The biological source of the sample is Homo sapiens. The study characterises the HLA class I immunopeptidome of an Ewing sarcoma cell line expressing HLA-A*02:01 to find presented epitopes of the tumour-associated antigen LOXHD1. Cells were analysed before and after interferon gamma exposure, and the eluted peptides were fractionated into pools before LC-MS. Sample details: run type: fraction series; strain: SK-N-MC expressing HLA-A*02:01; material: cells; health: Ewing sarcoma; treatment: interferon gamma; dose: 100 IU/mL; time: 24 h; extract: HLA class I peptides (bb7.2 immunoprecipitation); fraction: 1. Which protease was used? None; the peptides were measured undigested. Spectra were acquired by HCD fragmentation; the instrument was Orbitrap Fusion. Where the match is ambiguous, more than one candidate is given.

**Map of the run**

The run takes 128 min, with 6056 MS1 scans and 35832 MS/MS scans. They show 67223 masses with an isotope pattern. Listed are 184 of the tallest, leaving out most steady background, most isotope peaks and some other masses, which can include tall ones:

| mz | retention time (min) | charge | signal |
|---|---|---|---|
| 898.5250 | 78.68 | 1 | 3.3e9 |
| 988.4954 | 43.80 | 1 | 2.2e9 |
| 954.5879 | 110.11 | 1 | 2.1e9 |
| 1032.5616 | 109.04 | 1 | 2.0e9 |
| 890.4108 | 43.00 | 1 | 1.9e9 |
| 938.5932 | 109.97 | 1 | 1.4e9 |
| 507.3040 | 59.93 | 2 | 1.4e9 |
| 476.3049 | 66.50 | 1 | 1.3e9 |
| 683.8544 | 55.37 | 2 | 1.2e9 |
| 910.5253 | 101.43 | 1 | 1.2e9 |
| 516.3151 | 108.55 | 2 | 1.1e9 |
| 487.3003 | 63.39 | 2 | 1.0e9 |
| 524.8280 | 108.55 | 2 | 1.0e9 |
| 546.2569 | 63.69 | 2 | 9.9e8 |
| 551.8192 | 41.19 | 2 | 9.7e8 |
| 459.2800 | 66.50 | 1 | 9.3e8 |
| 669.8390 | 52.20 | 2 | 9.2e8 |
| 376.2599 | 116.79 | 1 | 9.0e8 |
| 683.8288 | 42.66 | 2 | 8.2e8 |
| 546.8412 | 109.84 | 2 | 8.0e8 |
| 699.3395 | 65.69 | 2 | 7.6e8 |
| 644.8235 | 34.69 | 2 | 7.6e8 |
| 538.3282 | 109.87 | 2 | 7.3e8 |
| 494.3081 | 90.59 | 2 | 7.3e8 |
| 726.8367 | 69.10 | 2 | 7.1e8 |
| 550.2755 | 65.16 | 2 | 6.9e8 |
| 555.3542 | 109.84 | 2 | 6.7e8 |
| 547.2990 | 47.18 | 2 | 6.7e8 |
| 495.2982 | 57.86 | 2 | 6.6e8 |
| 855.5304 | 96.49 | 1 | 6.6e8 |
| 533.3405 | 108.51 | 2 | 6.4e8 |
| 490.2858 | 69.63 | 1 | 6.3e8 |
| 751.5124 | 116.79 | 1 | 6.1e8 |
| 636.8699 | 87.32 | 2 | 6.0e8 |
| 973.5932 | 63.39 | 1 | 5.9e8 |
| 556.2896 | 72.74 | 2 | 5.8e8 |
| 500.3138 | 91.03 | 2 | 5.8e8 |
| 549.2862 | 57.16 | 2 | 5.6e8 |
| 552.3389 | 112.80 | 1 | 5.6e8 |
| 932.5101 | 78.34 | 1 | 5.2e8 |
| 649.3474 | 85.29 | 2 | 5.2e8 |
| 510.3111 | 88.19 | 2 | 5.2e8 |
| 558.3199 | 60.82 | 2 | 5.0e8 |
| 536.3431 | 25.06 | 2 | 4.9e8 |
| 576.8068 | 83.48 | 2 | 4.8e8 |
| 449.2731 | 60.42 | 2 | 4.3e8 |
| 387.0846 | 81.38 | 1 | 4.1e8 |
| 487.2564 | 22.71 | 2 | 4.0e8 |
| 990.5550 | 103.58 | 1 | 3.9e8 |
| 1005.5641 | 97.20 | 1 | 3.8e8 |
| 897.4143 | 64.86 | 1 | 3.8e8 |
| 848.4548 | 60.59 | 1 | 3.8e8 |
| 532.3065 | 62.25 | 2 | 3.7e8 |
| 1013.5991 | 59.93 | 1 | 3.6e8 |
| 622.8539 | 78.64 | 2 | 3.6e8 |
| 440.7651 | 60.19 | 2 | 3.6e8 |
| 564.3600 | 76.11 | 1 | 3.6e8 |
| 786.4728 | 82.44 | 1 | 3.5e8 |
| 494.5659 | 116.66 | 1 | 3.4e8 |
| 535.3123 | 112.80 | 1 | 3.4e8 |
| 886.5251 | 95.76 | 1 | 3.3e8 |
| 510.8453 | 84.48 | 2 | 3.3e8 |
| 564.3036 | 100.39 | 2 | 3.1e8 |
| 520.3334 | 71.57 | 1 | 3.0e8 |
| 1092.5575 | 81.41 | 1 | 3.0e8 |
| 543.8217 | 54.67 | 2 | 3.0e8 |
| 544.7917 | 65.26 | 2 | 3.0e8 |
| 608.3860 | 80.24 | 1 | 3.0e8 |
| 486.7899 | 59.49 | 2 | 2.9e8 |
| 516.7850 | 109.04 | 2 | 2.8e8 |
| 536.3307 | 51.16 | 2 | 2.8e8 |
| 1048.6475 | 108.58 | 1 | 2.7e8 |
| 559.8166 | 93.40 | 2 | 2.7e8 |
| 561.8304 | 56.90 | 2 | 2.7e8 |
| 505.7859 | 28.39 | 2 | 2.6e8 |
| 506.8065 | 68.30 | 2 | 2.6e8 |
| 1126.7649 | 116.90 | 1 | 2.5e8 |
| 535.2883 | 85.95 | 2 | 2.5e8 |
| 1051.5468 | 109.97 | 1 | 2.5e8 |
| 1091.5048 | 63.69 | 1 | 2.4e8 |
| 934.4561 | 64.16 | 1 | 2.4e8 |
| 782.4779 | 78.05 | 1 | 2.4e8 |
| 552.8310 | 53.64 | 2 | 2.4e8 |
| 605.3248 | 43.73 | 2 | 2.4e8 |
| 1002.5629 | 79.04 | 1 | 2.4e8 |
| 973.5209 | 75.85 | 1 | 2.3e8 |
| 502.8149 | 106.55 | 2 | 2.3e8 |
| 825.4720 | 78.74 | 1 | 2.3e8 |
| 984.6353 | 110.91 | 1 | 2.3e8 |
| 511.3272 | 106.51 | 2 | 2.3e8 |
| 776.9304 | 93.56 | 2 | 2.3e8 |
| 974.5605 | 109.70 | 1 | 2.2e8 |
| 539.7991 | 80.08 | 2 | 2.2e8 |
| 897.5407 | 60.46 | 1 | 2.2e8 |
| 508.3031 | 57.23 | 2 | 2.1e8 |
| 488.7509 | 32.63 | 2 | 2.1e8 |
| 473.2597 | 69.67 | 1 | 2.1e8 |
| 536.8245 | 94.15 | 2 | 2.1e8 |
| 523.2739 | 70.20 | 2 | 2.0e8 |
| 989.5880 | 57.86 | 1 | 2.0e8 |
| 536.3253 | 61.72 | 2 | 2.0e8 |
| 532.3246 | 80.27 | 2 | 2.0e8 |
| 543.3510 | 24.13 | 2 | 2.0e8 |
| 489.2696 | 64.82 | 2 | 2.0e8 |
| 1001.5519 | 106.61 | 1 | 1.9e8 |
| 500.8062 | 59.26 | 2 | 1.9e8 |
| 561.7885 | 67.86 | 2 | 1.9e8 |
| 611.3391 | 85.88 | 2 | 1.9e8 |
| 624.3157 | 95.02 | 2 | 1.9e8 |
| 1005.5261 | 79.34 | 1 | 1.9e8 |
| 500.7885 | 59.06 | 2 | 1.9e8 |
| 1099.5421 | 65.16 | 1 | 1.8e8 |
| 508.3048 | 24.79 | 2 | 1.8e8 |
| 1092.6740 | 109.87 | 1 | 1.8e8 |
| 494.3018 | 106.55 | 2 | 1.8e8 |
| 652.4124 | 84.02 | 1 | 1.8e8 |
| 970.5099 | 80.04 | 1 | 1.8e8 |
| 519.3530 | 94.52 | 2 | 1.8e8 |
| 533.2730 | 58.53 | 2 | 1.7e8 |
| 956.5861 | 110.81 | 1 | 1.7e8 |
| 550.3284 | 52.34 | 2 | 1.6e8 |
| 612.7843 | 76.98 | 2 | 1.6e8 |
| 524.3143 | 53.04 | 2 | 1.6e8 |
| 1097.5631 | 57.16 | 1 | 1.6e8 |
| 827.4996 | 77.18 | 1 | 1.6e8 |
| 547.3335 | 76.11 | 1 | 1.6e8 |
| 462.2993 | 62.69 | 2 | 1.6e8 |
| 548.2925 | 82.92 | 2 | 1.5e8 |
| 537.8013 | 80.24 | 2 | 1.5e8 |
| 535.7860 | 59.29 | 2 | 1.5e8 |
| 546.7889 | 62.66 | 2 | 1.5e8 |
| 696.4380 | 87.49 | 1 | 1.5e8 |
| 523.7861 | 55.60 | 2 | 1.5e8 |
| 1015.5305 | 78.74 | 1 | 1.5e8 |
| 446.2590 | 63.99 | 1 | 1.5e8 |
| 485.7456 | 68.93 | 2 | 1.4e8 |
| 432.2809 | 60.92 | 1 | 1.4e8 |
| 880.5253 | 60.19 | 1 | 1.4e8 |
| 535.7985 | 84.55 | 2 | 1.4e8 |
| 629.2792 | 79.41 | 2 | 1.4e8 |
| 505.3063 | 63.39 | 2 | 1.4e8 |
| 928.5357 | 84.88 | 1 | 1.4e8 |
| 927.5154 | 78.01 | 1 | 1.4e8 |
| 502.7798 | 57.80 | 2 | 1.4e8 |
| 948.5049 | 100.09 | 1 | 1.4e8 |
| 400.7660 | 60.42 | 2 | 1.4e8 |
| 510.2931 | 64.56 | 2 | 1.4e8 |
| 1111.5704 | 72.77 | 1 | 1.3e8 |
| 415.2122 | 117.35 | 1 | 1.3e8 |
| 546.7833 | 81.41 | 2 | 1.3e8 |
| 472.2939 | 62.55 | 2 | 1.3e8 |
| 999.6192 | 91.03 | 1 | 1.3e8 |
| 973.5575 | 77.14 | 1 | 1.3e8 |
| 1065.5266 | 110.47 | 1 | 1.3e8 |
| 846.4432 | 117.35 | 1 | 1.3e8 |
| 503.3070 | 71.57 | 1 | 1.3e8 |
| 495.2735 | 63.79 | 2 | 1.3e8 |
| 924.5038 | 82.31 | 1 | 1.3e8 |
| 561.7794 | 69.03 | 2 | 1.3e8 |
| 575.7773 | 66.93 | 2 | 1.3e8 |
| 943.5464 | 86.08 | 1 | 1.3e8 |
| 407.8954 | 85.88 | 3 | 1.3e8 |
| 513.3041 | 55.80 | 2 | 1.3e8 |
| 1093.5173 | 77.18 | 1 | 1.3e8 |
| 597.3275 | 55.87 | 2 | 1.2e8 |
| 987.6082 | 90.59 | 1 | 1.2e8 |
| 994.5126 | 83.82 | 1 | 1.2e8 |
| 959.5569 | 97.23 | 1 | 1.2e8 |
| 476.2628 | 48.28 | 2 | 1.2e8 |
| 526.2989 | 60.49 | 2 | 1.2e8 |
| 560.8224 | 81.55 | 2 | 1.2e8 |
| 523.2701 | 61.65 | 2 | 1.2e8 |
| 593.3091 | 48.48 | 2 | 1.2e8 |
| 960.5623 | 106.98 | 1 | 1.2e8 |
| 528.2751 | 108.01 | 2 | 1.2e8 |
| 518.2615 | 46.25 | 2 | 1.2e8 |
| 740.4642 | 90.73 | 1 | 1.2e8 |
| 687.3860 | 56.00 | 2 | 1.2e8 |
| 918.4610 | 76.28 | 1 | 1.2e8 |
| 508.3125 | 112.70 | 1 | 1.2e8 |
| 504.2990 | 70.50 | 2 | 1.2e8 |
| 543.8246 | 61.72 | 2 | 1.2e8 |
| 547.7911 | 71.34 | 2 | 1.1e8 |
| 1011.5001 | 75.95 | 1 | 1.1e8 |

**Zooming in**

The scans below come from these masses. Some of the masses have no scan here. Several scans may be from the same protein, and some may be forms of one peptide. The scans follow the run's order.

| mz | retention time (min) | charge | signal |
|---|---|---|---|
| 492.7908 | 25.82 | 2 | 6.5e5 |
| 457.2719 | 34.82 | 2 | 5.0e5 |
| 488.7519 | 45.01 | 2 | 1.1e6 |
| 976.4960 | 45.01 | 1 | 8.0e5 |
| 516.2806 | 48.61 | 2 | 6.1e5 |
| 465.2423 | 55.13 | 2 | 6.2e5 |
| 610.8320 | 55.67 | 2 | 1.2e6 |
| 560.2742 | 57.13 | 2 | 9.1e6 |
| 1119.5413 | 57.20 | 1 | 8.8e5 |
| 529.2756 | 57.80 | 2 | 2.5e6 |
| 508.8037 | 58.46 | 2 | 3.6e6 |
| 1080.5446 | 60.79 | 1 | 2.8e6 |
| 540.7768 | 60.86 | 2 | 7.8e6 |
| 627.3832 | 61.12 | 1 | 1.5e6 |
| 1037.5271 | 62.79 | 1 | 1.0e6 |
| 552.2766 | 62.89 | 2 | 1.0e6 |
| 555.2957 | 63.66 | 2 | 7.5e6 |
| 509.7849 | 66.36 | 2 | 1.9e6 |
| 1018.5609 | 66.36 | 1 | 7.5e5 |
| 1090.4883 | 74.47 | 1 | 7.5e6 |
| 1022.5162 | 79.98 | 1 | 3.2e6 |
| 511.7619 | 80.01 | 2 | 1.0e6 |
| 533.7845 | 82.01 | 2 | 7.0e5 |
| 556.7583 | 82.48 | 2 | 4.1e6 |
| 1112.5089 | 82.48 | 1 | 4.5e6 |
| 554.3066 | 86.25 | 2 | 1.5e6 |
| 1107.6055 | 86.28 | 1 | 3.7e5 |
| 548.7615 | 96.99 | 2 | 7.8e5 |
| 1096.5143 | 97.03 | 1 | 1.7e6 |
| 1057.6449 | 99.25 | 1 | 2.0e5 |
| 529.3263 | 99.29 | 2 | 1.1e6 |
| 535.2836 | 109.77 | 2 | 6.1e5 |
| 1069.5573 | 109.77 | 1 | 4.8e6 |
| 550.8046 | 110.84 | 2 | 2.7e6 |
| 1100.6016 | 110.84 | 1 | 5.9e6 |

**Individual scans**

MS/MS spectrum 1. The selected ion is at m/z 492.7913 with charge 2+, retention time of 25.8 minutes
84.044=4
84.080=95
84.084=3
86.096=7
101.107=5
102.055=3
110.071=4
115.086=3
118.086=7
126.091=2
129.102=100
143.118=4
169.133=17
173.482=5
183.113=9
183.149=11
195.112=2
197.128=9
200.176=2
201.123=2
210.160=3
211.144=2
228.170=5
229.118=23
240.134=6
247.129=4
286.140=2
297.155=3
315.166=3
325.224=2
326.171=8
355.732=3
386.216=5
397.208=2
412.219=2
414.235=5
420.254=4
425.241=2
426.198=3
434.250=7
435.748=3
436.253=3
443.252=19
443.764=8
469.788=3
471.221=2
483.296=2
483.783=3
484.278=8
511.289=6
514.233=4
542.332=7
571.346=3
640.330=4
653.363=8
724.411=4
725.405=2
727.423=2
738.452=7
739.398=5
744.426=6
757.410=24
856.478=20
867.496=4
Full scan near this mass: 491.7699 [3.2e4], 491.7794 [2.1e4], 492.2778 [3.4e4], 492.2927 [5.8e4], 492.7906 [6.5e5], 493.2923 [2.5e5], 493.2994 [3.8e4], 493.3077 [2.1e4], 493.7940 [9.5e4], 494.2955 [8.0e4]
Identified fragments: 118.086 y1 | 247.129 y2 | 443.252 y4 | 571.346 y5 | 757.410 y7 | 856.478 y8 | 228.170 b2 | 414.235 b4 | 542.332 b5 | 738.452 b7 | 867.496 b8 | 434.250 b8^2 | 229.118 y2-H2O | 425.241 y4-H2O | 739.398 y7-H2O | 210.160 b2-H2O | 211.144 b2-NH3 | 397.208 b4-NH3 | 101.107 a1 | 200.176 a2 | 483.783 p-H2O^2 | 484.278 p-NH3^2 | 286.140 VGE internal | 297.155 GEK-H2O internal | 315.166 GEK internal | 325.224 KPV internal | 326.171 PVE internal | 412.219 GEKP internal | 84.044 immonium E-H2O | 84.080 immonium K-NH3 | 102.055 immonium E
Candidate: KVGEKPVEV - almost certain

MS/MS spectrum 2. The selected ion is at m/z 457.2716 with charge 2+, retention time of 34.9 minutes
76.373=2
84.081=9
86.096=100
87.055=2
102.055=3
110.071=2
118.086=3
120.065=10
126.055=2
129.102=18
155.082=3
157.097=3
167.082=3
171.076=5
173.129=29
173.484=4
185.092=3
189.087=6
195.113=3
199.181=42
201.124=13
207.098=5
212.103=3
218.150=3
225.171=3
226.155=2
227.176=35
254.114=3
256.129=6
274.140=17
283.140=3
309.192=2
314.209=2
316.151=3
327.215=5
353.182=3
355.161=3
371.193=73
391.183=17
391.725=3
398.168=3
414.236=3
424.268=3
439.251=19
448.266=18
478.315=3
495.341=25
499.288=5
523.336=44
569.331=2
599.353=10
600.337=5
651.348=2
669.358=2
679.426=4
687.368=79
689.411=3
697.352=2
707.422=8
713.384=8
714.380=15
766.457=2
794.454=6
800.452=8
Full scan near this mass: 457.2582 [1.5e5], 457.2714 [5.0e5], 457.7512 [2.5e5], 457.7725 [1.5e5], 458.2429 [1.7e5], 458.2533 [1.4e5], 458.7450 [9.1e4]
Identified fragments: 120.065 y1 | 274.140 y3 | 371.193 y4 | 499.288 y5 | 600.337 y6 | 687.368 y7 | 800.452 y8 | 227.176 b2 | 314.209 b3 | 102.055 y1-H2O | 256.129 y3-H2O | 353.182 y4-H2O | 669.358 y7-H2O | 391.725 y8-H2O^2 | 199.181 a2 | 448.266 p-H2O^2 | 155.082 PG internal | 171.076 ST-H2O internal | 189.087 ST internal | 195.113 PP internal | 226.155 KP internal | 414.236 STKP internal | 84.081 immonium K-NH3 | 86.096 immonium L/I
Candidate: ILSTKPPGT - almost certain
Looks chimeric with: SLDPNAVKA, charge 2, m/z 457.75; its peaks: 201.124 b2 | 218.150 y2 | 316.151 b3 | 599.353 y6 | 697.352 b7 | 714.380 y7

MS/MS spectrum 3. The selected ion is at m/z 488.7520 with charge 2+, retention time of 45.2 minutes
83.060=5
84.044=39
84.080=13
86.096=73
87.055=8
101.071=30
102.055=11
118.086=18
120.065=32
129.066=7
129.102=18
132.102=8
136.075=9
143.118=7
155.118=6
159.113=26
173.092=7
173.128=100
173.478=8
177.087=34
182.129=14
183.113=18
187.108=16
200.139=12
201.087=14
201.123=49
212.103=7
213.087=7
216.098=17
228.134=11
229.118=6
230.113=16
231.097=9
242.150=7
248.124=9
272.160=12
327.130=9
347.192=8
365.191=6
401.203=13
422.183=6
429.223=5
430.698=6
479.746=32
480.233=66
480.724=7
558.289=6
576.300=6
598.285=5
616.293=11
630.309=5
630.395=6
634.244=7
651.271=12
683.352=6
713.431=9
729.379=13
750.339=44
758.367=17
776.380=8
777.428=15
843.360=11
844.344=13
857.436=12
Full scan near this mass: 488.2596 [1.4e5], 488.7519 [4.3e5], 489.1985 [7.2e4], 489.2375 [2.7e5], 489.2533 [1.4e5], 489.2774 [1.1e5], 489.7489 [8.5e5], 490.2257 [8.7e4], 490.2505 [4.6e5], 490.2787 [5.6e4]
Identified fragments: 120.065 y1 | 248.124 y2 | 576.300 y5 | 776.380 y7 | 201.123 b2 | 272.160 b3 | 401.203 b4 | 616.293 b6 | 729.379 b7 | 857.436 b8 | 102.055 y1-H2O | 230.113 y2-H2O | 231.097 y2-NH3 | 558.289 y5-H2O | 758.367 y7-H2O | 183.113 b2-H2O | 598.285 b6-H2O | 173.128 a2 | 479.746 p-H2O^2 | 480.233 p-NH3^2 | 173.092 AE-CO internal | 201.087 AE internal | 216.098 SQ internal | 242.150 QL internal | 84.044 immonium E-H2O | 86.096 immonium L/I | 101.071 immonium Q
Candidate: SLAESQLQT - highly likely

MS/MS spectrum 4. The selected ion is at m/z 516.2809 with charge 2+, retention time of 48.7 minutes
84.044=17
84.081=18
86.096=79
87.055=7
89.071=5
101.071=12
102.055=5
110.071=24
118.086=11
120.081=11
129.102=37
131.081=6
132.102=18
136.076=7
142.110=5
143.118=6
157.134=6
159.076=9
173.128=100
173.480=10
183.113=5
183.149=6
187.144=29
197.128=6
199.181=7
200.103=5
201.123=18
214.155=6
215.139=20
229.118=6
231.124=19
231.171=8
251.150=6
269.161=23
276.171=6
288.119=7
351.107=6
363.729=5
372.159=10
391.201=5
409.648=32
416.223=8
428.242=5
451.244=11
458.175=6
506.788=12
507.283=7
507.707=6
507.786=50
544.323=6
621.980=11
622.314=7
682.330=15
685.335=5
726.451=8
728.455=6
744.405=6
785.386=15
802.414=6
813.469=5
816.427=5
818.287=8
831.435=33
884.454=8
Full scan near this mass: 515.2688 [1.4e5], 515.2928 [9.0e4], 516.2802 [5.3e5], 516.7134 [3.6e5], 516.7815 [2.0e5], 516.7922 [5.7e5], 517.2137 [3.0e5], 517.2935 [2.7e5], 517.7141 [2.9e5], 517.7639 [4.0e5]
Identified fragments: 132.102 y1 | 269.161 y2 | 544.323 y4 | 744.405 y6 | 831.435 y7 | 416.223 y7^2 | 201.123 b2 | 251.150 y2-H2O | 183.113 b2-H2O | 173.128 a2 | 288.119 SAE internal | 84.044 immonium E-H2O | 84.081 immonium K-NH3 | 86.096 immonium L/I | 102.055 immonium E | 110.071 immonium H | 120.081 immonium F
Candidate: SLSAEFKHL - almost certain

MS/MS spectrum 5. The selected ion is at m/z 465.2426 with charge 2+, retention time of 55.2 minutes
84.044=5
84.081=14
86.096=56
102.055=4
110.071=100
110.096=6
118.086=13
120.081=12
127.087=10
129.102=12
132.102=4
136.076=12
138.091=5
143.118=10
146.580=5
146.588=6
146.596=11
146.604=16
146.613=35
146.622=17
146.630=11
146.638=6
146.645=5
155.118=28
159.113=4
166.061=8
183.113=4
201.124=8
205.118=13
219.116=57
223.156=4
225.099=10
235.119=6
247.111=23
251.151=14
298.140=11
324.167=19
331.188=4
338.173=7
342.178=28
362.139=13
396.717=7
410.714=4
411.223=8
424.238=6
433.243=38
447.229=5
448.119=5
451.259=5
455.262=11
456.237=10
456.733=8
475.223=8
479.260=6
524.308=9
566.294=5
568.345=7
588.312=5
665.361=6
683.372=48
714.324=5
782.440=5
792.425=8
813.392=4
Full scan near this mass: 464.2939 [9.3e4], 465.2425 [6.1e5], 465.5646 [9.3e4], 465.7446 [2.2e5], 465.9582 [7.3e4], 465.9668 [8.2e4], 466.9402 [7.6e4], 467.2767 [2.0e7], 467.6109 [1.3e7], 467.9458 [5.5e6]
Identified fragments: 118.086 y1 | 205.118 y2 | 342.178 y3 | 455.262 y4 | 568.345 y5 | 683.372 y6 | 782.440 y7 | 247.111 b2 | 362.139 b3 | 475.223 b4 | 588.312 b5 | 324.167 y3-H2O | 665.361 y6-H2O | 183.113 b2-CH4SO | 298.140 b3-CH4SO | 411.223 b4-CH4SO | 524.308 b5-CH4SO | 219.116 a2 | 447.229 a4 | 433.243 p-CH4SO^2 | 456.237 p-H2O^2 | 456.733 p-NH3^2 | 223.156 IH-CO internal | 225.099 HS internal | 251.151 IH internal | 479.260 DIIH internal | 86.096 immonium L/I | 110.071 immonium H
Candidate: M(ox)VDIIHSV - almost certain

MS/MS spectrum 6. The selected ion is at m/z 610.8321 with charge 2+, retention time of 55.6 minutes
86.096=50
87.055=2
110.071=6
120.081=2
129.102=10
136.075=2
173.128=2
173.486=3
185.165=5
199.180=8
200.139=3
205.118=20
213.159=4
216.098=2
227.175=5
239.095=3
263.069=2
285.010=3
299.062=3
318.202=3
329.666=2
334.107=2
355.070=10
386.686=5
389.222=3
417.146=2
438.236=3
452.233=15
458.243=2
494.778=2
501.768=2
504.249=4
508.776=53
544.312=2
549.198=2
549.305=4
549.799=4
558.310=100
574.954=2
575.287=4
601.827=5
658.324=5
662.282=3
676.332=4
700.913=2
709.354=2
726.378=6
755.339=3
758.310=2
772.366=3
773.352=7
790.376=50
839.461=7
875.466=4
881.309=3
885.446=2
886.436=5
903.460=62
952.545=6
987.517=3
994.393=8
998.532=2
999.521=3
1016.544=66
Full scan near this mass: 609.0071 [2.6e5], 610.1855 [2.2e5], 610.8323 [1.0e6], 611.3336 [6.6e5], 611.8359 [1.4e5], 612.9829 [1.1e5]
Identified fragments: 205.118 y2 | 318.202 y3 | 389.222 b3 | 504.249 b4 | 575.287 b5 | 676.332 b6 | 790.376 b7 | 903.460 b8 | 452.233 b8^2 | 1016.544 b9 | 508.776 b9^2 | 558.310 b10^2 | 658.324 b6-H2O | 329.666 b6-H2O^2 | 726.378 b7-CH4SO | 772.366 b7-H2O | 773.352 b7-NH3 | 386.686 b7-H2O^2 | 839.461 b8-CH4SO | 885.446 b8-H2O | 886.436 b8-NH3 | 952.545 b9-CH4SO | 998.532 b9-H2O | 999.521 b9-NH3 | 549.305 b10-H2O^2 | 549.799 b10-NH3^2 | 875.466 a8 | 601.827 p-H2O^2 | 185.165 LV-CO internal | 199.180 IL-CO internal | 213.159 LV internal | 216.098 TN internal | 227.175 IL internal | 263.069 M(ox)D internal | 334.107 M(ox)DA internal | 86.096 immonium L/I | 87.055 immonium N
Candidate: KIM(ox)DATNILVS - almost certain

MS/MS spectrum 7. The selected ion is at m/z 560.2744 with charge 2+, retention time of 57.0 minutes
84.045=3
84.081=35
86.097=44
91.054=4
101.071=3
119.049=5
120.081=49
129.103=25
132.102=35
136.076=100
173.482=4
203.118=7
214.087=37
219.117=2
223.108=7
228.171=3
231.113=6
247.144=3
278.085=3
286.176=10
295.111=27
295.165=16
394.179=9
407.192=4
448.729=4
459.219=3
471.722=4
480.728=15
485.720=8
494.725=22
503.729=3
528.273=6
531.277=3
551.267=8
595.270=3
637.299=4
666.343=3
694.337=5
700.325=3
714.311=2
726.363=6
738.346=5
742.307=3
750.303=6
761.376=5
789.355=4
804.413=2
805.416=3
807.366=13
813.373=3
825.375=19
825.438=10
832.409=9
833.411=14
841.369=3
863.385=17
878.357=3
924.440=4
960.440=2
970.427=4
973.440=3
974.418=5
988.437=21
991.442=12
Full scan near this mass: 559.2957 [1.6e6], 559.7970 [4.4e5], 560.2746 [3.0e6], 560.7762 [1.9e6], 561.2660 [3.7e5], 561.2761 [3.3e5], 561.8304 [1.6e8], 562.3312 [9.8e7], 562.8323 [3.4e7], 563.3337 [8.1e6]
Identified fragments: 132.102 y1 | 295.165 y2 | 726.363 y6 | 825.438 y7 | 295.111 b2 | 394.179 b3 | 637.299 b5 | 738.346 b6 | 825.375 b7 | 988.437 b8 | 494.725 b8^2 | 231.113 b2-CH4SO | 761.376 b7-CH4SO | 807.366 b7-H2O | 924.440 b8-CH4SO | 970.427 b8-H2O | 485.720 b8-H2O^2 | 528.273 p-CH4SO^2 | 551.267 p-H2O^2 | 228.171 VK internal | 84.081 immonium K-NH3 | 86.097 immonium L/I | 120.081 immonium F | 136.076 immonium Y
Candidate: FM(ox)VKDTSYL - almost certain

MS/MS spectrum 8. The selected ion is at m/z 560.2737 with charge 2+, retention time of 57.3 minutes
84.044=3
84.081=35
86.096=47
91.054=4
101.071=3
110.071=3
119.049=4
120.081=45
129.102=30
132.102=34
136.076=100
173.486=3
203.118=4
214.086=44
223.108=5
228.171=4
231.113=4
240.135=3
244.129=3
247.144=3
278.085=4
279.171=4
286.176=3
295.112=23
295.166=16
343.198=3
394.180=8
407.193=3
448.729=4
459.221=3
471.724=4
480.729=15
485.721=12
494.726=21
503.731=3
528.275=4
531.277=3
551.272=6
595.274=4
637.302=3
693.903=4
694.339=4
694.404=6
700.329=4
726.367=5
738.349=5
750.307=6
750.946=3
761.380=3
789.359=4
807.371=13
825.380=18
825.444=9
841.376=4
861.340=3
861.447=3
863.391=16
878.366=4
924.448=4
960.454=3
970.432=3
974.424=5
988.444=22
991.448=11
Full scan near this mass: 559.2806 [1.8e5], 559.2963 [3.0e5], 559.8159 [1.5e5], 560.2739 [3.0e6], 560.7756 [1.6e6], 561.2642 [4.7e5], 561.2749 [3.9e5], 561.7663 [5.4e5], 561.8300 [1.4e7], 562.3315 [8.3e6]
Same precursor as scan 7 and at about the same time. Recurring here: scan 7's b5, b6, b7, b8, b8^2, y1, y2 and y6.
Identified fragments: 132.102 y1 | 295.166 y2 | 726.367 y6 | 295.112 b2 | 394.180 b3 | 637.302 b5 | 738.349 b6 | 825.380 b7 | 988.444 b8 | 494.726 b8^2 | 231.113 b2-CH4SO | 761.380 b7-CH4SO | 807.371 b7-H2O | 924.448 b8-CH4SO | 970.432 b8-H2O | 485.721 b8-H2O^2 | 960.454 a8 | 528.275 p-CH4SO^2 | 551.272 p-H2O^2 | 228.171 VK internal | 244.129 KD internal | 343.198 VKD internal | 84.081 immonium K-NH3 | 86.096 immonium L/I | 120.081 immonium F | 136.076 immonium Y
Candidate: FM(ox)VKDTSYL - almost certain

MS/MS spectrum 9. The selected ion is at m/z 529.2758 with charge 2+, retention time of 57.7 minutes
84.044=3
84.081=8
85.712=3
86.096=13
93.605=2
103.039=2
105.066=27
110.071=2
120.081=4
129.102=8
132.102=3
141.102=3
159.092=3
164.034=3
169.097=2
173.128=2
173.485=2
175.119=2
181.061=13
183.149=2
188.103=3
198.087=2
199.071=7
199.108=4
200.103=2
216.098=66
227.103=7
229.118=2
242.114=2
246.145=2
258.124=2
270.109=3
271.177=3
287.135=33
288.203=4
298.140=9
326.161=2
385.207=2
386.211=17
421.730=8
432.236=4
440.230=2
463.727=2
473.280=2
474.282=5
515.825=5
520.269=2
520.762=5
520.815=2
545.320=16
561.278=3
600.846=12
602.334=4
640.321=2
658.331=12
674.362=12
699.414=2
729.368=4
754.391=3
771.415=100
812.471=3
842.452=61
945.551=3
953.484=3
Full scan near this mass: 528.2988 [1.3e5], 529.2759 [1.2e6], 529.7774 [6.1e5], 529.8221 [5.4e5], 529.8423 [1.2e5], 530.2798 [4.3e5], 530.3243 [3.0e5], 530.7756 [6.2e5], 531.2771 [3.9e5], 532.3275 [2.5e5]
Identified fragments: 132.102 y1 | 288.203 y2 | 474.282 y3 | 545.320 y4 | 674.362 y5 | 771.415 y6 | 386.211 y6^2 | 842.452 y7 | 421.730 y7^2 | 216.098 b2 | 287.135 b3 | 463.727 b8^2 | 271.177 y2-NH3 | 754.391 y6-NH3 | 953.484 y8-NH3 | 198.087 b2-H2O | 199.071 b2-NH3 | 270.109 b3-NH3 | 188.103 a2 | 520.269 p-H2O^2 | 520.762 p-NH3^2 | 141.102 AP-CO internal | 169.097 AP internal | 199.108 PE-CO internal | 200.103 QA internal | 227.103 PE internal | 258.124 AW internal | 298.140 APE internal | 640.321 PEAWR internal | 84.044 immonium E-H2O | 86.096 immonium L/I | 159.092 immonium W
Candidate: SQAPEAWRL - almost certain

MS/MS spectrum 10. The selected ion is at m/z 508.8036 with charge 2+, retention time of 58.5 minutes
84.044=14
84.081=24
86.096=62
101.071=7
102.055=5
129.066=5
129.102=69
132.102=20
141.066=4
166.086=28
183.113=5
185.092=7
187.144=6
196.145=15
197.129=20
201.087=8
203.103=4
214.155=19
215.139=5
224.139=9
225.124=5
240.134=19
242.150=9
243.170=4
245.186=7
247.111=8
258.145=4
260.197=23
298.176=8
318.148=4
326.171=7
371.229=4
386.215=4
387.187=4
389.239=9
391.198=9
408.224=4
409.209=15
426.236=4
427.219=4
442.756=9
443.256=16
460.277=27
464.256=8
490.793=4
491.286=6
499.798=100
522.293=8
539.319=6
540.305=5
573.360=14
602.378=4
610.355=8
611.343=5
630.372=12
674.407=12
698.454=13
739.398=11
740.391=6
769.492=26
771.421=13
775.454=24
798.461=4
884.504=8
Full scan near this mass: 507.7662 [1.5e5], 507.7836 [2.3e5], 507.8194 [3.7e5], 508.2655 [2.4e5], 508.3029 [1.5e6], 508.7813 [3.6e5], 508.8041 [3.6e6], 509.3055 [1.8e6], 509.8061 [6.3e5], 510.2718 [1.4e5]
Identified fragments: 132.102 y1 | 260.197 y2 | 389.239 y3 | 460.277 y4 | 573.360 y5 | 674.407 y6 | 775.454 y7 | 242.150 b2 | 443.256 b8^2 | 243.170 y2-NH3 | 371.229 y3-H2O | 224.139 b2-H2O | 225.124 b2-NH3 | 326.171 b3-NH3 | 426.236 b4-H2O | 427.219 b4-NH3 | 539.319 b5-H2O | 540.305 b5-NH3 | 610.355 b6-H2O | 611.343 b6-NH3 | 739.398 b7-H2O | 101.071 a1 | 214.155 a2 | 499.798 p-H2O^2 | 185.092 TT-H2O internal | 187.144 LT-CO internal | 197.129 LT-H2O internal | 201.087 AE internal | 203.103 TT internal | 215.139 LT internal | 240.134 EK-H2O internal | 258.145 EK internal | 84.044 immonium E-H2O | 84.081 immonium K-NH3 | 86.096 immonium L/I | 102.055 immonium E
Candidate: QLTTLAEKL - almost certain
Looks chimeric with: VM(ox)APRTVLL, charge 2, m/z 508.30; its peaks: 245.186 y2 | 247.111 b2 | 318.148 b3 | 698.454 y6 | 769.492 y7 | 771.421 b7 | 884.504 b8

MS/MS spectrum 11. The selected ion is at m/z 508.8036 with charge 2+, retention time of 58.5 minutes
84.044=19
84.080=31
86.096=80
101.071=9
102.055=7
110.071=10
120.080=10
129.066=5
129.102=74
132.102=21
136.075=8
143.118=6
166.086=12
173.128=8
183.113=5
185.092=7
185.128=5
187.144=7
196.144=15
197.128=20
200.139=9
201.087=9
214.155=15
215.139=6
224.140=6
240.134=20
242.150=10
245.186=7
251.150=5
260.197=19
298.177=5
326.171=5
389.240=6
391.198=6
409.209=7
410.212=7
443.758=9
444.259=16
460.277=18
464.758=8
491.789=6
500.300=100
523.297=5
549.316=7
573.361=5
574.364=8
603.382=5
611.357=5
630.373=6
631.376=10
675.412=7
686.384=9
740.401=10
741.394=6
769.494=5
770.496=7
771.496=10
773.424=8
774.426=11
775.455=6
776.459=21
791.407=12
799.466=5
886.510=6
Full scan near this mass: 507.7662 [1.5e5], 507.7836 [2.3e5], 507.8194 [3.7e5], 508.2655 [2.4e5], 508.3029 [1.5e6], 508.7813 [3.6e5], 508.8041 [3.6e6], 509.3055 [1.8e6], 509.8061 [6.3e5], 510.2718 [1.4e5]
The same precursor as scan 10 and at about the same time. Shared peaks include scan 10's b2, y1, y2, y3, y4, y5 and y7.
Identified fragments: 132.102 y1 | 260.197 y2 | 389.240 y3 | 460.277 y4 | 573.361 y5 | 775.455 y7 | 242.150 b2 | 224.140 b2-H2O | 326.171 b3-NH3 | 101.071 a1 | 214.155 a2 | 84.044 immonium E-H2O | 84.080 immonium K-NH3 | 86.096 immonium L/I | 102.055 immonium E
Candidate: QLTTLAEKL - almost certain

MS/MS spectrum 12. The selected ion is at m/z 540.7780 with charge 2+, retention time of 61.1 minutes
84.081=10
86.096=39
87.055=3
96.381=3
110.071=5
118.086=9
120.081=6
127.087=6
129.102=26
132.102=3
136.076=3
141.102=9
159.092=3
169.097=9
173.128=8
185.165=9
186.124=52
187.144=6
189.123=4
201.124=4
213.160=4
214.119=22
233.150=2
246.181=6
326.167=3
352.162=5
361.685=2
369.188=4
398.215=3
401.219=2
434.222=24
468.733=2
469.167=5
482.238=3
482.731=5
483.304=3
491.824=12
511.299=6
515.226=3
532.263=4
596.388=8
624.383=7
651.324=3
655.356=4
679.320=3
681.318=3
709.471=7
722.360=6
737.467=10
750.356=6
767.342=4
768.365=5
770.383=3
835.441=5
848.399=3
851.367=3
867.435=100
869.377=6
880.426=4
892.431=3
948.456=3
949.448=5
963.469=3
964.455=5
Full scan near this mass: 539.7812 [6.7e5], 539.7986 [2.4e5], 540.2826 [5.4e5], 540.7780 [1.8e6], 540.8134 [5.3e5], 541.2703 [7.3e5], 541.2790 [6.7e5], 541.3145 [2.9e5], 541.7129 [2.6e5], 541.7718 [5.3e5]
Identified fragments: 118.086 y1 | 189.123 y2 | 655.356 y5 | 770.383 y6 | 867.435 y7 | 434.222 y7^2 | 214.119 b2 | 892.431 b7 | 963.469 b8 | 482.238 b8^2 | 87.055 a1 | 186.124 a2 | 532.263 p-NH3^2 | 369.188 PDR internal | 679.320 PDRYF internal | 750.356 PDRYFA internal | 120.081 immonium F | 136.076 immonium Y
Candidate: NVPDRYFAV - highly likely

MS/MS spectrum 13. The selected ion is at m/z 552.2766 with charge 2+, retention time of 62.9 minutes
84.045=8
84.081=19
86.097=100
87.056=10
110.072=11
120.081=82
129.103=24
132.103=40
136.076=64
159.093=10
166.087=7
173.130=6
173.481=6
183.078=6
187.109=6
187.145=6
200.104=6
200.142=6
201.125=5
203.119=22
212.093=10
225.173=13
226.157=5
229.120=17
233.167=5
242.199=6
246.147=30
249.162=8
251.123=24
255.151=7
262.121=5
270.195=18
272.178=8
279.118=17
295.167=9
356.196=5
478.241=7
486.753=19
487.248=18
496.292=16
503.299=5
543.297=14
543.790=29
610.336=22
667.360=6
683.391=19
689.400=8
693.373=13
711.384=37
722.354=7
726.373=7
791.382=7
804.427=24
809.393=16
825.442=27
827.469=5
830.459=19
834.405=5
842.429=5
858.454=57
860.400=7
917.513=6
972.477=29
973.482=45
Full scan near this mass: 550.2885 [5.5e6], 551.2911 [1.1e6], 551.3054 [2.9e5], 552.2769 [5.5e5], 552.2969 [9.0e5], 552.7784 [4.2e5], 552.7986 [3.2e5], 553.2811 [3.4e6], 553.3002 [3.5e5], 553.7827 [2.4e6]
Against scan 8, this peptide measures about 15.99 Da lighter. The peaks in common include that scan's y1, y2 and y6. Shifted by that mass: scan 8's b2 to 279.118, b6 to 722.354, b7 to 809.393.
Identified fragments: 132.103 y1 | 295.167 y2 | 726.373 y6 | 825.442 y7 | 279.118 b2 | 722.354 b6 | 809.393 b7 | 791.382 b7-H2O | 251.123 a2 | 84.081 immonium K-NH3 | 86.097 immonium L/I | 120.081 immonium F | 136.076 immonium Y
Candidate: FMVKDTSYL - almost certain
Looks chimeric with: RLPENTFNI, charge 2, m/z 552.30; its peaks: 246.147 y2 | 270.195 b2 | 496.292 b4 | 610.336 b5 | 711.384 b6 | 834.405 y7 | 858.454 b7

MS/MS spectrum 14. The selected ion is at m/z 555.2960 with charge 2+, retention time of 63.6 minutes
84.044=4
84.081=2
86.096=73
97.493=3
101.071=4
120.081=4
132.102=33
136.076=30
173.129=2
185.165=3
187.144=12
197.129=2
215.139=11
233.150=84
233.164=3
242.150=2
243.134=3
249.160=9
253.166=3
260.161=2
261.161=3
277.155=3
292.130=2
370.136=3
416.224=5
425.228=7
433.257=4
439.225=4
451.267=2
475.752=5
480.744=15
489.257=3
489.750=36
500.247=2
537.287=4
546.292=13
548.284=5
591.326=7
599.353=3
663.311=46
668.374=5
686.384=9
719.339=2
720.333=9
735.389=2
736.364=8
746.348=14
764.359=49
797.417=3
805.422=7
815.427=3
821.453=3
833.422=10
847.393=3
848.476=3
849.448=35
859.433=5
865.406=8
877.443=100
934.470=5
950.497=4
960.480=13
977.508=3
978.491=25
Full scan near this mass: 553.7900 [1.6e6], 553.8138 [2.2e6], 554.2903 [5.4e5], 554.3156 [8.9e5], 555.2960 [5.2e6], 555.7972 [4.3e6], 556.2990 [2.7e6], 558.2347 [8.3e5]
Identified fragments: 132.102 y1 | 233.150 y2 | 277.155 b2 | 433.257 b3 | 548.284 b4 | 663.311 b5 | 764.359 b6 | 877.443 b7 | 439.225 b7^2 | 978.491 b8 | 489.750 b8^2 | 215.139 y2-H2O | 815.427 y7-H2O | 746.348 b6-H2O | 859.433 b7-H2O | 960.480 b8-H2O | 480.744 b8-H2O^2 | 249.160 a2 | 736.364 a6 | 849.448 a7 | 950.497 a8 | 546.292 p-H2O^2 | 500.247 LRDD internal | 86.096 immonium L/I | 136.076 immonium Y
Candidate: YLRDDTITL - almost certain

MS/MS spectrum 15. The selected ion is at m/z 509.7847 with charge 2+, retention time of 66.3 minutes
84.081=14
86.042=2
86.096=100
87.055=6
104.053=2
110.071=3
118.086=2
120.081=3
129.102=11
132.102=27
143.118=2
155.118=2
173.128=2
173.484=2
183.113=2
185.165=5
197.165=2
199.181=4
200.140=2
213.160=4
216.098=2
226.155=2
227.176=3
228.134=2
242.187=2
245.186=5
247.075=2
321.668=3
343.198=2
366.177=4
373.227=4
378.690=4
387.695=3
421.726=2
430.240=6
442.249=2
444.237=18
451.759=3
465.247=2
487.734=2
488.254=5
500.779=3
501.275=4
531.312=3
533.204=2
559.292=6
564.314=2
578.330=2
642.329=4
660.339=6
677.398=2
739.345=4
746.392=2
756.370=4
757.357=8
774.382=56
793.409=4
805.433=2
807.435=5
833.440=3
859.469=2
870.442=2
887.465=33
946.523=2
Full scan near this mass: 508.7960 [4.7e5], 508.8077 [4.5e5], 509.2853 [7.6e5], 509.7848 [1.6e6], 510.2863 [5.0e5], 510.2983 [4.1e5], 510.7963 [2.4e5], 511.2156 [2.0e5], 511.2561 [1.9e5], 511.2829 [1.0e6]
Identified fragments: 132.102 y1 | 245.186 y2 | 531.312 y5 | 242.187 b2 | 373.227 b3 | 488.254 b4 | 559.292 b5 | 660.339 b6 | 774.382 b7 | 387.695 b7^2 | 887.465 b8 | 444.237 b8^2 | 227.176 y2-H2O | 642.329 b6-H2O | 321.668 b6-H2O^2 | 756.370 b7-H2O | 757.357 b7-NH3 | 378.690 b7-H2O^2 | 870.442 b8-NH3 | 746.392 a7 | 859.469 a8 | 500.779 p-H2O^2 | 501.275 p-NH3^2 | 200.140 NI-CO internal | 216.098 TN internal | 228.134 NI internal | 247.075 MD internal | 84.081 immonium K-NH3 | 86.096 immonium L/I | 87.055 immonium N | 104.053 immonium M
Candidate: KIMDATNIL - almost certain

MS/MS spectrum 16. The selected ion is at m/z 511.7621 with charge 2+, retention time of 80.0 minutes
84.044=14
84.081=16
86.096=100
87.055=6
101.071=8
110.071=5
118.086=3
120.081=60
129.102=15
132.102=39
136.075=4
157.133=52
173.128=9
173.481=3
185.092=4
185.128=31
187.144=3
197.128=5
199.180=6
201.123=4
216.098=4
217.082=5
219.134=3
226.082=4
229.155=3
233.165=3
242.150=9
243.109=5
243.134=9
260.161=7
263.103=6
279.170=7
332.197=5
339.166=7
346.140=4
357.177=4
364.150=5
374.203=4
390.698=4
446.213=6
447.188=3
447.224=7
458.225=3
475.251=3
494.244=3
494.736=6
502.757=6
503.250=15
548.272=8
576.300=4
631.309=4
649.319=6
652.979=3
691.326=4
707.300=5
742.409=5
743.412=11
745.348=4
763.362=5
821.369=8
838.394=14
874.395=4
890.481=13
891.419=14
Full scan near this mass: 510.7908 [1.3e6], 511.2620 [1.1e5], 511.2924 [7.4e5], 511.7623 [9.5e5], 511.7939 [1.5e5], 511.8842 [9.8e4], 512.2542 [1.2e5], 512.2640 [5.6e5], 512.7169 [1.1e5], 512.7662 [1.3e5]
Identified fragments: 132.102 y1 | 260.161 y2 | 374.203 y3 | 475.251 y4 | 576.300 y5 | 691.326 y6 | 838.394 y7 | 185.128 b2 | 332.197 b3 | 447.224 b4 | 548.272 b5 | 649.319 b6 | 763.362 b7 | 891.419 b8 | 242.150 y2-H2O | 243.134 y2-NH3 | 357.177 y3-NH3 | 458.225 y4-NH3 | 821.369 y7-NH3 | 631.309 b6-H2O | 745.348 b7-H2O | 874.395 b8-NH3 | 157.133 a2 | 502.757 p-H2O^2 | 503.250 p-NH3^2 | 216.098 TN internal | 217.082 DT internal | 243.109 NQ internal | 263.103 FD internal | 346.140 FDT-H2O internal | 364.150 FDT internal | 84.044 immonium Q-NH3 | 86.096 immonium L/I | 87.055 immonium N | 101.071 immonium Q | 120.081 immonium F
Candidate: ALFDTTNQL - almost certain

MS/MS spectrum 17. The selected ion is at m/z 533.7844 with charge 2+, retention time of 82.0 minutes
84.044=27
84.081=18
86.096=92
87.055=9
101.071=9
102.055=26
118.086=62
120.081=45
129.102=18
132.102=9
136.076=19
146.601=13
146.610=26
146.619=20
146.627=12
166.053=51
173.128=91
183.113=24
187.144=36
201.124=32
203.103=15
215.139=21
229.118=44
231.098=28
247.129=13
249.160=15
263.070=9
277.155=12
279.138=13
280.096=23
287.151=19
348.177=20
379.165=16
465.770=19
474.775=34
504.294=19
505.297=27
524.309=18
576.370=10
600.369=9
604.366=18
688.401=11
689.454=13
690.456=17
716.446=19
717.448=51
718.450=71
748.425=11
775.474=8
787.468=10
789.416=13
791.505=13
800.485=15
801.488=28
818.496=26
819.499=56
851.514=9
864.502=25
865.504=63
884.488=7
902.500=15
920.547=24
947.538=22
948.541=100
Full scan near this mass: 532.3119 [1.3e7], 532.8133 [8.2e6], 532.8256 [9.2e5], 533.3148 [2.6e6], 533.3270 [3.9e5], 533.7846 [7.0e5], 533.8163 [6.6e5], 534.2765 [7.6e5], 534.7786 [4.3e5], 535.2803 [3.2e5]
Identified fragments: 166.053 y1 | 280.096 y2 | 379.165 y3 | 277.155 b2 | 688.401 b6 | 787.468 b7 | 102.055 y1-CH4SO | 263.070 y2-NH3 | 884.488 b8-NH3 | 249.160 a2 | 84.044 immonium Q-NH3 | 86.096 immonium L/I | 87.055 immonium N | 101.071 immonium Q | 136.076 immonium Y
Candidate: YLIQGLVNM(ox) - almost certain

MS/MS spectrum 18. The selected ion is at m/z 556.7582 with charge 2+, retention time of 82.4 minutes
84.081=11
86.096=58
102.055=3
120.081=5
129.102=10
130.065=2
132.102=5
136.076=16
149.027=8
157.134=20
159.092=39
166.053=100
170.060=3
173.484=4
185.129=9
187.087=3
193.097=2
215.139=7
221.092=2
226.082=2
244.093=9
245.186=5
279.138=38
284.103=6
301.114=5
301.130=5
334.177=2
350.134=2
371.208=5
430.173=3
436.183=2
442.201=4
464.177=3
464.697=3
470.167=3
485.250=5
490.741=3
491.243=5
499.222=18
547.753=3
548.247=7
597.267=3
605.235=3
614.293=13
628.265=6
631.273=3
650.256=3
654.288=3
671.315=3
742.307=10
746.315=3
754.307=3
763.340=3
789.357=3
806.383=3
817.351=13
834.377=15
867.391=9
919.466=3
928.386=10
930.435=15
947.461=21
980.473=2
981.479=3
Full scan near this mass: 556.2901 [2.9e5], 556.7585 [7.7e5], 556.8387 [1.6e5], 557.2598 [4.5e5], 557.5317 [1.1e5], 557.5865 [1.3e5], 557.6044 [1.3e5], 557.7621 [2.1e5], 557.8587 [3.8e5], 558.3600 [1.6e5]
Identified fragments: 166.053 y1 | 279.138 y2 | 442.201 y3 | 499.222 y4 | 628.265 y5 | 742.307 y6 | 928.386 y7 | 185.129 b2 | 371.208 b3 | 485.250 b4 | 614.293 b5 | 671.315 b6 | 834.377 b7 | 947.461 b8 | 215.139 y2-CH4SO | 597.267 b5-NH3 | 654.288 b6-NH3 | 817.351 b7-NH3 | 930.435 b8-NH3 | 157.134 a2 | 806.383 a7 | 919.466 a8 | 547.753 p-H2O^2 | 548.247 p-NH3^2 | 193.097 GY-CO internal | 221.092 GY internal | 226.082 NE-H2O internal | 244.093 NE internal | 301.114 NEG internal | 301.130 WN internal | 334.177 GYI internal | 350.134 EGY internal | 430.173 WNE internal | 464.177 NEGY internal | 86.096 immonium L/I | 102.055 immonium E | 136.076 immonium Y | 159.092 immonium W
Candidate: ALWNEGYIM(ox) - almost certain

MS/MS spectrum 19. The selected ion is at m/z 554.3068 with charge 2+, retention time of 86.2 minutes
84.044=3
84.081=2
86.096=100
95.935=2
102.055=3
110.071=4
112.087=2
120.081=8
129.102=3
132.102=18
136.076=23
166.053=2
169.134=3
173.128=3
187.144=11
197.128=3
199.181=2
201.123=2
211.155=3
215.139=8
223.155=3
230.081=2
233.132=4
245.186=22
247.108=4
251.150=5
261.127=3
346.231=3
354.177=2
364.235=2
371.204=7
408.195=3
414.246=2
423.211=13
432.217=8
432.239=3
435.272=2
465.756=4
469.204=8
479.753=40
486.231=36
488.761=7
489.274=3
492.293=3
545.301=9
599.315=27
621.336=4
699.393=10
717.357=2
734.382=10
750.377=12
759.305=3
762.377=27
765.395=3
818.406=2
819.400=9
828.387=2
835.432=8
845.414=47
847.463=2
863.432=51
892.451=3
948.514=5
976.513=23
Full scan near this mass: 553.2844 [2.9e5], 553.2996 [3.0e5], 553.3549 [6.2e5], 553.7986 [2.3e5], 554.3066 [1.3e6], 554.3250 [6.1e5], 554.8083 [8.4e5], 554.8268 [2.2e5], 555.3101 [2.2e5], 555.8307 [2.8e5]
Identified fragments: 132.102 y1 | 245.186 y2 | 346.231 y3 | 371.204 b3 | 486.231 b4 | 599.315 b5 | 762.377 b6 | 863.432 b7 | 432.217 b7^2 | 976.513 b8 | 488.761 b8^2 | 354.177 b3-NH3 | 469.204 b4-NH3 | 845.414 b7-H2O | 423.211 b7-H2O^2 | 479.753 b8-H2O^2 | 734.382 a6 | 835.432 a7 | 948.514 a8 | 545.301 p-H2O^2 | 187.144 TL-CO internal | 197.128 TL-H2O internal | 215.139 TL internal | 86.096 immonium L/I | 112.087 immonium R-NH3 | 136.076 immonium Y
Candidate: RVDDLYTLL - almost certain

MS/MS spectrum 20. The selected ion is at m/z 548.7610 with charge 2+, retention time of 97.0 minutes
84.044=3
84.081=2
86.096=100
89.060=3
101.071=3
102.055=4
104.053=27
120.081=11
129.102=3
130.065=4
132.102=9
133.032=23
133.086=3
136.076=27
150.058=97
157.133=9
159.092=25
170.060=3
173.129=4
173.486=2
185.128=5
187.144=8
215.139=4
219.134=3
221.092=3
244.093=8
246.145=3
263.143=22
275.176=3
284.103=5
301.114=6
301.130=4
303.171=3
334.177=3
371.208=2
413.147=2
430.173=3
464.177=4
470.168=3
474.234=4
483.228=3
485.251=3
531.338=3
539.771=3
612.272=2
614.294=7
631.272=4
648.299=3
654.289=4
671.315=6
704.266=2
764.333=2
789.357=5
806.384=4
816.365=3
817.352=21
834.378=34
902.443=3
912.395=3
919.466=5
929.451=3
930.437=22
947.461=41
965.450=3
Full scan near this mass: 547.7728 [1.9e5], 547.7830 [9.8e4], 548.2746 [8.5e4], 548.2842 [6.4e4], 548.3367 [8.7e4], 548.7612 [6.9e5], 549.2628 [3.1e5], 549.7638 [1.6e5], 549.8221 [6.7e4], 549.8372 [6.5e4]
Relative to scan 18, the neutral mass is about 15.99 Da lighter. Shared peaks include that scan's b2, b3, b4, b5, b6, b7 and b8. Moved by the same mass: scan 18's y1 to 150.058, y2 to 263.143, y4 to 483.228, y5 to 612.272, y7 to 912.395.
Identified fragments: 150.058 y1 | 263.143 y2 | 483.228 y4 | 612.272 y5 | 912.395 y7 | 185.128 b2 | 371.208 b3 | 485.251 b4 | 614.294 b5 | 671.315 b6 | 834.378 b7 | 947.461 b8 | 654.289 b6-NH3 | 816.365 b7-H2O | 817.352 b7-NH3 | 929.451 b8-H2O | 930.437 b8-NH3 | 157.133 a2 | 806.384 a7 | 919.466 a8 | 221.092 GY internal | 244.093 NE internal | 301.114 NEG internal | 301.130 WN internal | 334.177 GYI internal | 430.173 WNE internal | 464.177 NEGY internal | 84.044 immonium E-H2O | 86.096 immonium L/I | 102.055 immonium E | 104.053 immonium M | 136.076 immonium Y | 159.092 immonium W
Candidate: ALWNEGYIM - almost certain

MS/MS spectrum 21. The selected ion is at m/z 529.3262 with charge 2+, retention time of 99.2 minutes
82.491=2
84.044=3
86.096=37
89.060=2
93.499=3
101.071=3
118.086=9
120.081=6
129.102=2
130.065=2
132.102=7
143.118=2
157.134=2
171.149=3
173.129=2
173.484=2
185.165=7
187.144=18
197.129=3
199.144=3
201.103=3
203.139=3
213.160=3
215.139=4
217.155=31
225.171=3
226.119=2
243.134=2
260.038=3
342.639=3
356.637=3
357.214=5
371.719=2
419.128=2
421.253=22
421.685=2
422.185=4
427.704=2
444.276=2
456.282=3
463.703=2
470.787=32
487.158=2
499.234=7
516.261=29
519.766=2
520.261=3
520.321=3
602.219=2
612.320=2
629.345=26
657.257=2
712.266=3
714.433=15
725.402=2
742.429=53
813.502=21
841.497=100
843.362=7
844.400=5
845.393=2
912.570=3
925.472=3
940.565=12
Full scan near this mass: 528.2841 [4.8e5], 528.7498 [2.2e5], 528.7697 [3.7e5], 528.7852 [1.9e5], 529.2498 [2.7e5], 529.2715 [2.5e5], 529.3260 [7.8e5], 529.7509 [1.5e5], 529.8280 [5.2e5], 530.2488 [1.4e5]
Identified fragments: 118.086 y1 | 217.155 y2 | 516.261 b4 | 629.345 b5 | 742.429 b6 | 371.719 b6^2 | 841.497 b7 | 421.253 b7^2 | 940.565 b8 | 470.787 b8^2 | 199.144 y2-H2O | 499.234 b4-NH3 | 612.320 b5-NH3 | 725.402 b6-NH3 | 714.433 a6 | 813.502 a7 | 912.570 a8 | 520.321 p-H2O^2 | 185.165 LV-CO internal | 213.160 LV internal | 86.096 immonium L/I
Candidate: RIMDLLVVV - almost certain

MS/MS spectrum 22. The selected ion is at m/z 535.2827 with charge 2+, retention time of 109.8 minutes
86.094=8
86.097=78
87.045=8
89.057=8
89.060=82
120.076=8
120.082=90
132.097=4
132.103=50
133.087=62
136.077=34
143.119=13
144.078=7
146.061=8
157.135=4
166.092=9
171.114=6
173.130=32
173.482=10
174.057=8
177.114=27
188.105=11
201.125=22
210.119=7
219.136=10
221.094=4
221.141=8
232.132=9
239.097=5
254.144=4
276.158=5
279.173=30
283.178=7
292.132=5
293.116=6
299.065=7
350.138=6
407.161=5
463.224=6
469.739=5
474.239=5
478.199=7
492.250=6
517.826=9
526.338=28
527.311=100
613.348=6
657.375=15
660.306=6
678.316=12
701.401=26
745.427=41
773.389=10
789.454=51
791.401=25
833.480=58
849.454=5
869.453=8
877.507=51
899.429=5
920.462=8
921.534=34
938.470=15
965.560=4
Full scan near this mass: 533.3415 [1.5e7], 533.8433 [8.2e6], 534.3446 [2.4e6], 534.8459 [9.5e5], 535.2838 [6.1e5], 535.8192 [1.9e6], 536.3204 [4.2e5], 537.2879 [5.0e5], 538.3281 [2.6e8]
Identified fragments: 132.103 y1 | 279.173 y2 | 869.453 y8 | 201.125 b2 | 492.250 b5 | 678.316 b7 | 791.401 b8 | 938.470 b9 | 474.239 b5-H2O | 660.306 b7-H2O | 773.389 b8-H2O | 920.462 b9-H2O | 173.130 a2 | 292.132 AGY internal | 350.138 YAD internal | 407.161 GYAD internal | 463.224 YADI internal | 86.097 immonium L/I | 120.082 immonium F | 136.077 immonium Y
Candidate: SLAGYADIFL - almost certain

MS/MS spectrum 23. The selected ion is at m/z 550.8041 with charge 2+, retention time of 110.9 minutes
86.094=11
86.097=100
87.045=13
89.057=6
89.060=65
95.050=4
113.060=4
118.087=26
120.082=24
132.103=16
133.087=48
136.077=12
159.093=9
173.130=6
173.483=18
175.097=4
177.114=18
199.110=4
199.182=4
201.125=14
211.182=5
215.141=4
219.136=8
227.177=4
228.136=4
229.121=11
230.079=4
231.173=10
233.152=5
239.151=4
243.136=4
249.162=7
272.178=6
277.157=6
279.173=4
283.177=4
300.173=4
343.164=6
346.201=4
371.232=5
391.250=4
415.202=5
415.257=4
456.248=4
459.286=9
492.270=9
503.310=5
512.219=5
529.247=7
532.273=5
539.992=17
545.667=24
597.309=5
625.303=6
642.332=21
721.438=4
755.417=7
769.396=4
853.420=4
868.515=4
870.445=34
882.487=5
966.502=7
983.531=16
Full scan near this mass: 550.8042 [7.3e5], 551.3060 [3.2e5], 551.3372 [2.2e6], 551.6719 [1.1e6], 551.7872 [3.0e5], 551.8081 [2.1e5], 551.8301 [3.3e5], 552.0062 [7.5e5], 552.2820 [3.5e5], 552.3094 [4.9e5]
Identified fragments: 118.087 y1 | 231.173 y2 | 346.201 y3 | 459.286 y4 | 300.173 b2 | 415.202 b3 | 529.247 b4 | 642.332 b5 | 755.417 b6 | 870.445 b7 | 983.531 b8 | 512.219 b4-NH3 | 625.303 b5-NH3 | 853.420 b7-NH3 | 966.502 b8-NH3 | 272.178 a2 | 343.164 LDN internal | 456.248 LDNI internal | 86.097 immonium L/I | 159.093 immonium W
Candidate: WLDNIIDLV - almost certain

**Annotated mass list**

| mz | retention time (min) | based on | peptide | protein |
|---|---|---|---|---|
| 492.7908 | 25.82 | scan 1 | KVGEKPVEV | IGSF3 |
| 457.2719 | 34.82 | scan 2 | ILSTKPPGT | STAT3 |
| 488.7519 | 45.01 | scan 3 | SLAESQLQT | STAT3 |
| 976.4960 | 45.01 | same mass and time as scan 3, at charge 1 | SLAESQLQT | STAT3 |
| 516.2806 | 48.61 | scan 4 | SLSAEFKHL | STAT3 |
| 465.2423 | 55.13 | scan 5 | M(ox)VDIIHSV | PCCB |
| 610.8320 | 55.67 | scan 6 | KIM(ox)DATNILVS | STAT3 |
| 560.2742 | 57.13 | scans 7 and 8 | FM(ox)VKDTSYL | PCCB |
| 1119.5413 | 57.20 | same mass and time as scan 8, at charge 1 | FM(ox)VKDTSYL | PCCB |
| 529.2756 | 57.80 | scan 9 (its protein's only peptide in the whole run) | SQAPEAWRL | TMEM129 (rests on one peptide) |
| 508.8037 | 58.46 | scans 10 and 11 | QLTTLAEKL | STAT3 |
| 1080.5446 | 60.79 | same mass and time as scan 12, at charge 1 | NVPDRYFAV | IGSF3 |
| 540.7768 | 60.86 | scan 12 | NVPDRYFAV | IGSF3 |
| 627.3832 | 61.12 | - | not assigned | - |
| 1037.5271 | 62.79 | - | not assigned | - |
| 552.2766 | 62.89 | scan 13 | FMVKDTSYL | PCCB |
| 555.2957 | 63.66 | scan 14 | YLRDDTITL | TNFAIP1 |
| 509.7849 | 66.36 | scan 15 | KIMDATNIL | STAT3 |
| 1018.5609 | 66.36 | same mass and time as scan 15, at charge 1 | KIMDATNIL | STAT3 |
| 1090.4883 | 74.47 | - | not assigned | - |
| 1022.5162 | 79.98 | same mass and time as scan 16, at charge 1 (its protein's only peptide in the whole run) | ALFDTTNQL | AREL1 (rests on one peptide) |
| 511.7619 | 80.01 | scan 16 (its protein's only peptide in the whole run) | ALFDTTNQL | AREL1 (rests on one peptide) |
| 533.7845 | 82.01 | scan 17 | YLIQGLVNM(ox) | TNFAIP1 |
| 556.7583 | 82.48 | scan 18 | ALWNEGYIM(ox) | STAT3 |
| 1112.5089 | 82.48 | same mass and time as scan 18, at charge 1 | ALWNEGYIM(ox) | STAT3 |
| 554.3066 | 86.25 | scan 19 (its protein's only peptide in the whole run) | RVDDLYTLL | STARD13 (rests on one peptide) |
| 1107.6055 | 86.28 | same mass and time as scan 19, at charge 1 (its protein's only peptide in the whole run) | RVDDLYTLL | STARD13 (rests on one peptide) |
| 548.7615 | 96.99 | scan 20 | ALWNEGYIM | STAT3 |
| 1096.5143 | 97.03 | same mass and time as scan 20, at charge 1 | ALWNEGYIM | STAT3 |
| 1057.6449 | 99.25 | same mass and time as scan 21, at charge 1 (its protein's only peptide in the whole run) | RIMDLLVVV | TOM1L1 (rests on one peptide) |
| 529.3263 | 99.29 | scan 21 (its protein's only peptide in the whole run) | RIMDLLVVV | TOM1L1 (rests on one peptide) |
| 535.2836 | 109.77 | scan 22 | SLAGYADIFL | PCCB |
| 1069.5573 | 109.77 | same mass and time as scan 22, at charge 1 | SLAGYADIFL | PCCB |
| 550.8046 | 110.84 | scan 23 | WLDNIIDLV | STAT3 |
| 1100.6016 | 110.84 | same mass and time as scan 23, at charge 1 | WLDNIIDLV | STAT3 |

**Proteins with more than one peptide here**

- Scans 1 and 12: 2 peptides of Immunoglobulin superfamily member 3 (IGSF3, O75054). These scans cover residues 187-195 and 308-316 of its 1194 residues.
- Scans 2, 3, 4, 6, 10, 11, 15, 18, 20 and 23: 8 peptides of Signal transducer and activator of transcription 3 (STAT3, P40763). These scans cover residues 269-277, 403-411, 524-532, 564-572, 578-586, 597-605 and 658-668 of its 770 residues.
- Scans 5, 7, 8, 13 and 22: 3 peptides of Propionyl-CoA carboxylase beta chain, mitochondrial (PCCB, P05166). These scans cover residues 172-181, 215-223 and 316-323 of its 539 residues.
- Scans 14 and 17: 2 peptides of BTB/POZ domain-containing adapter for CUL3-mediated RhoA degradation protein 2 (TNFAIP1, Q13829). These scans cover residues 86-94 and 111-119 of its 316 residues.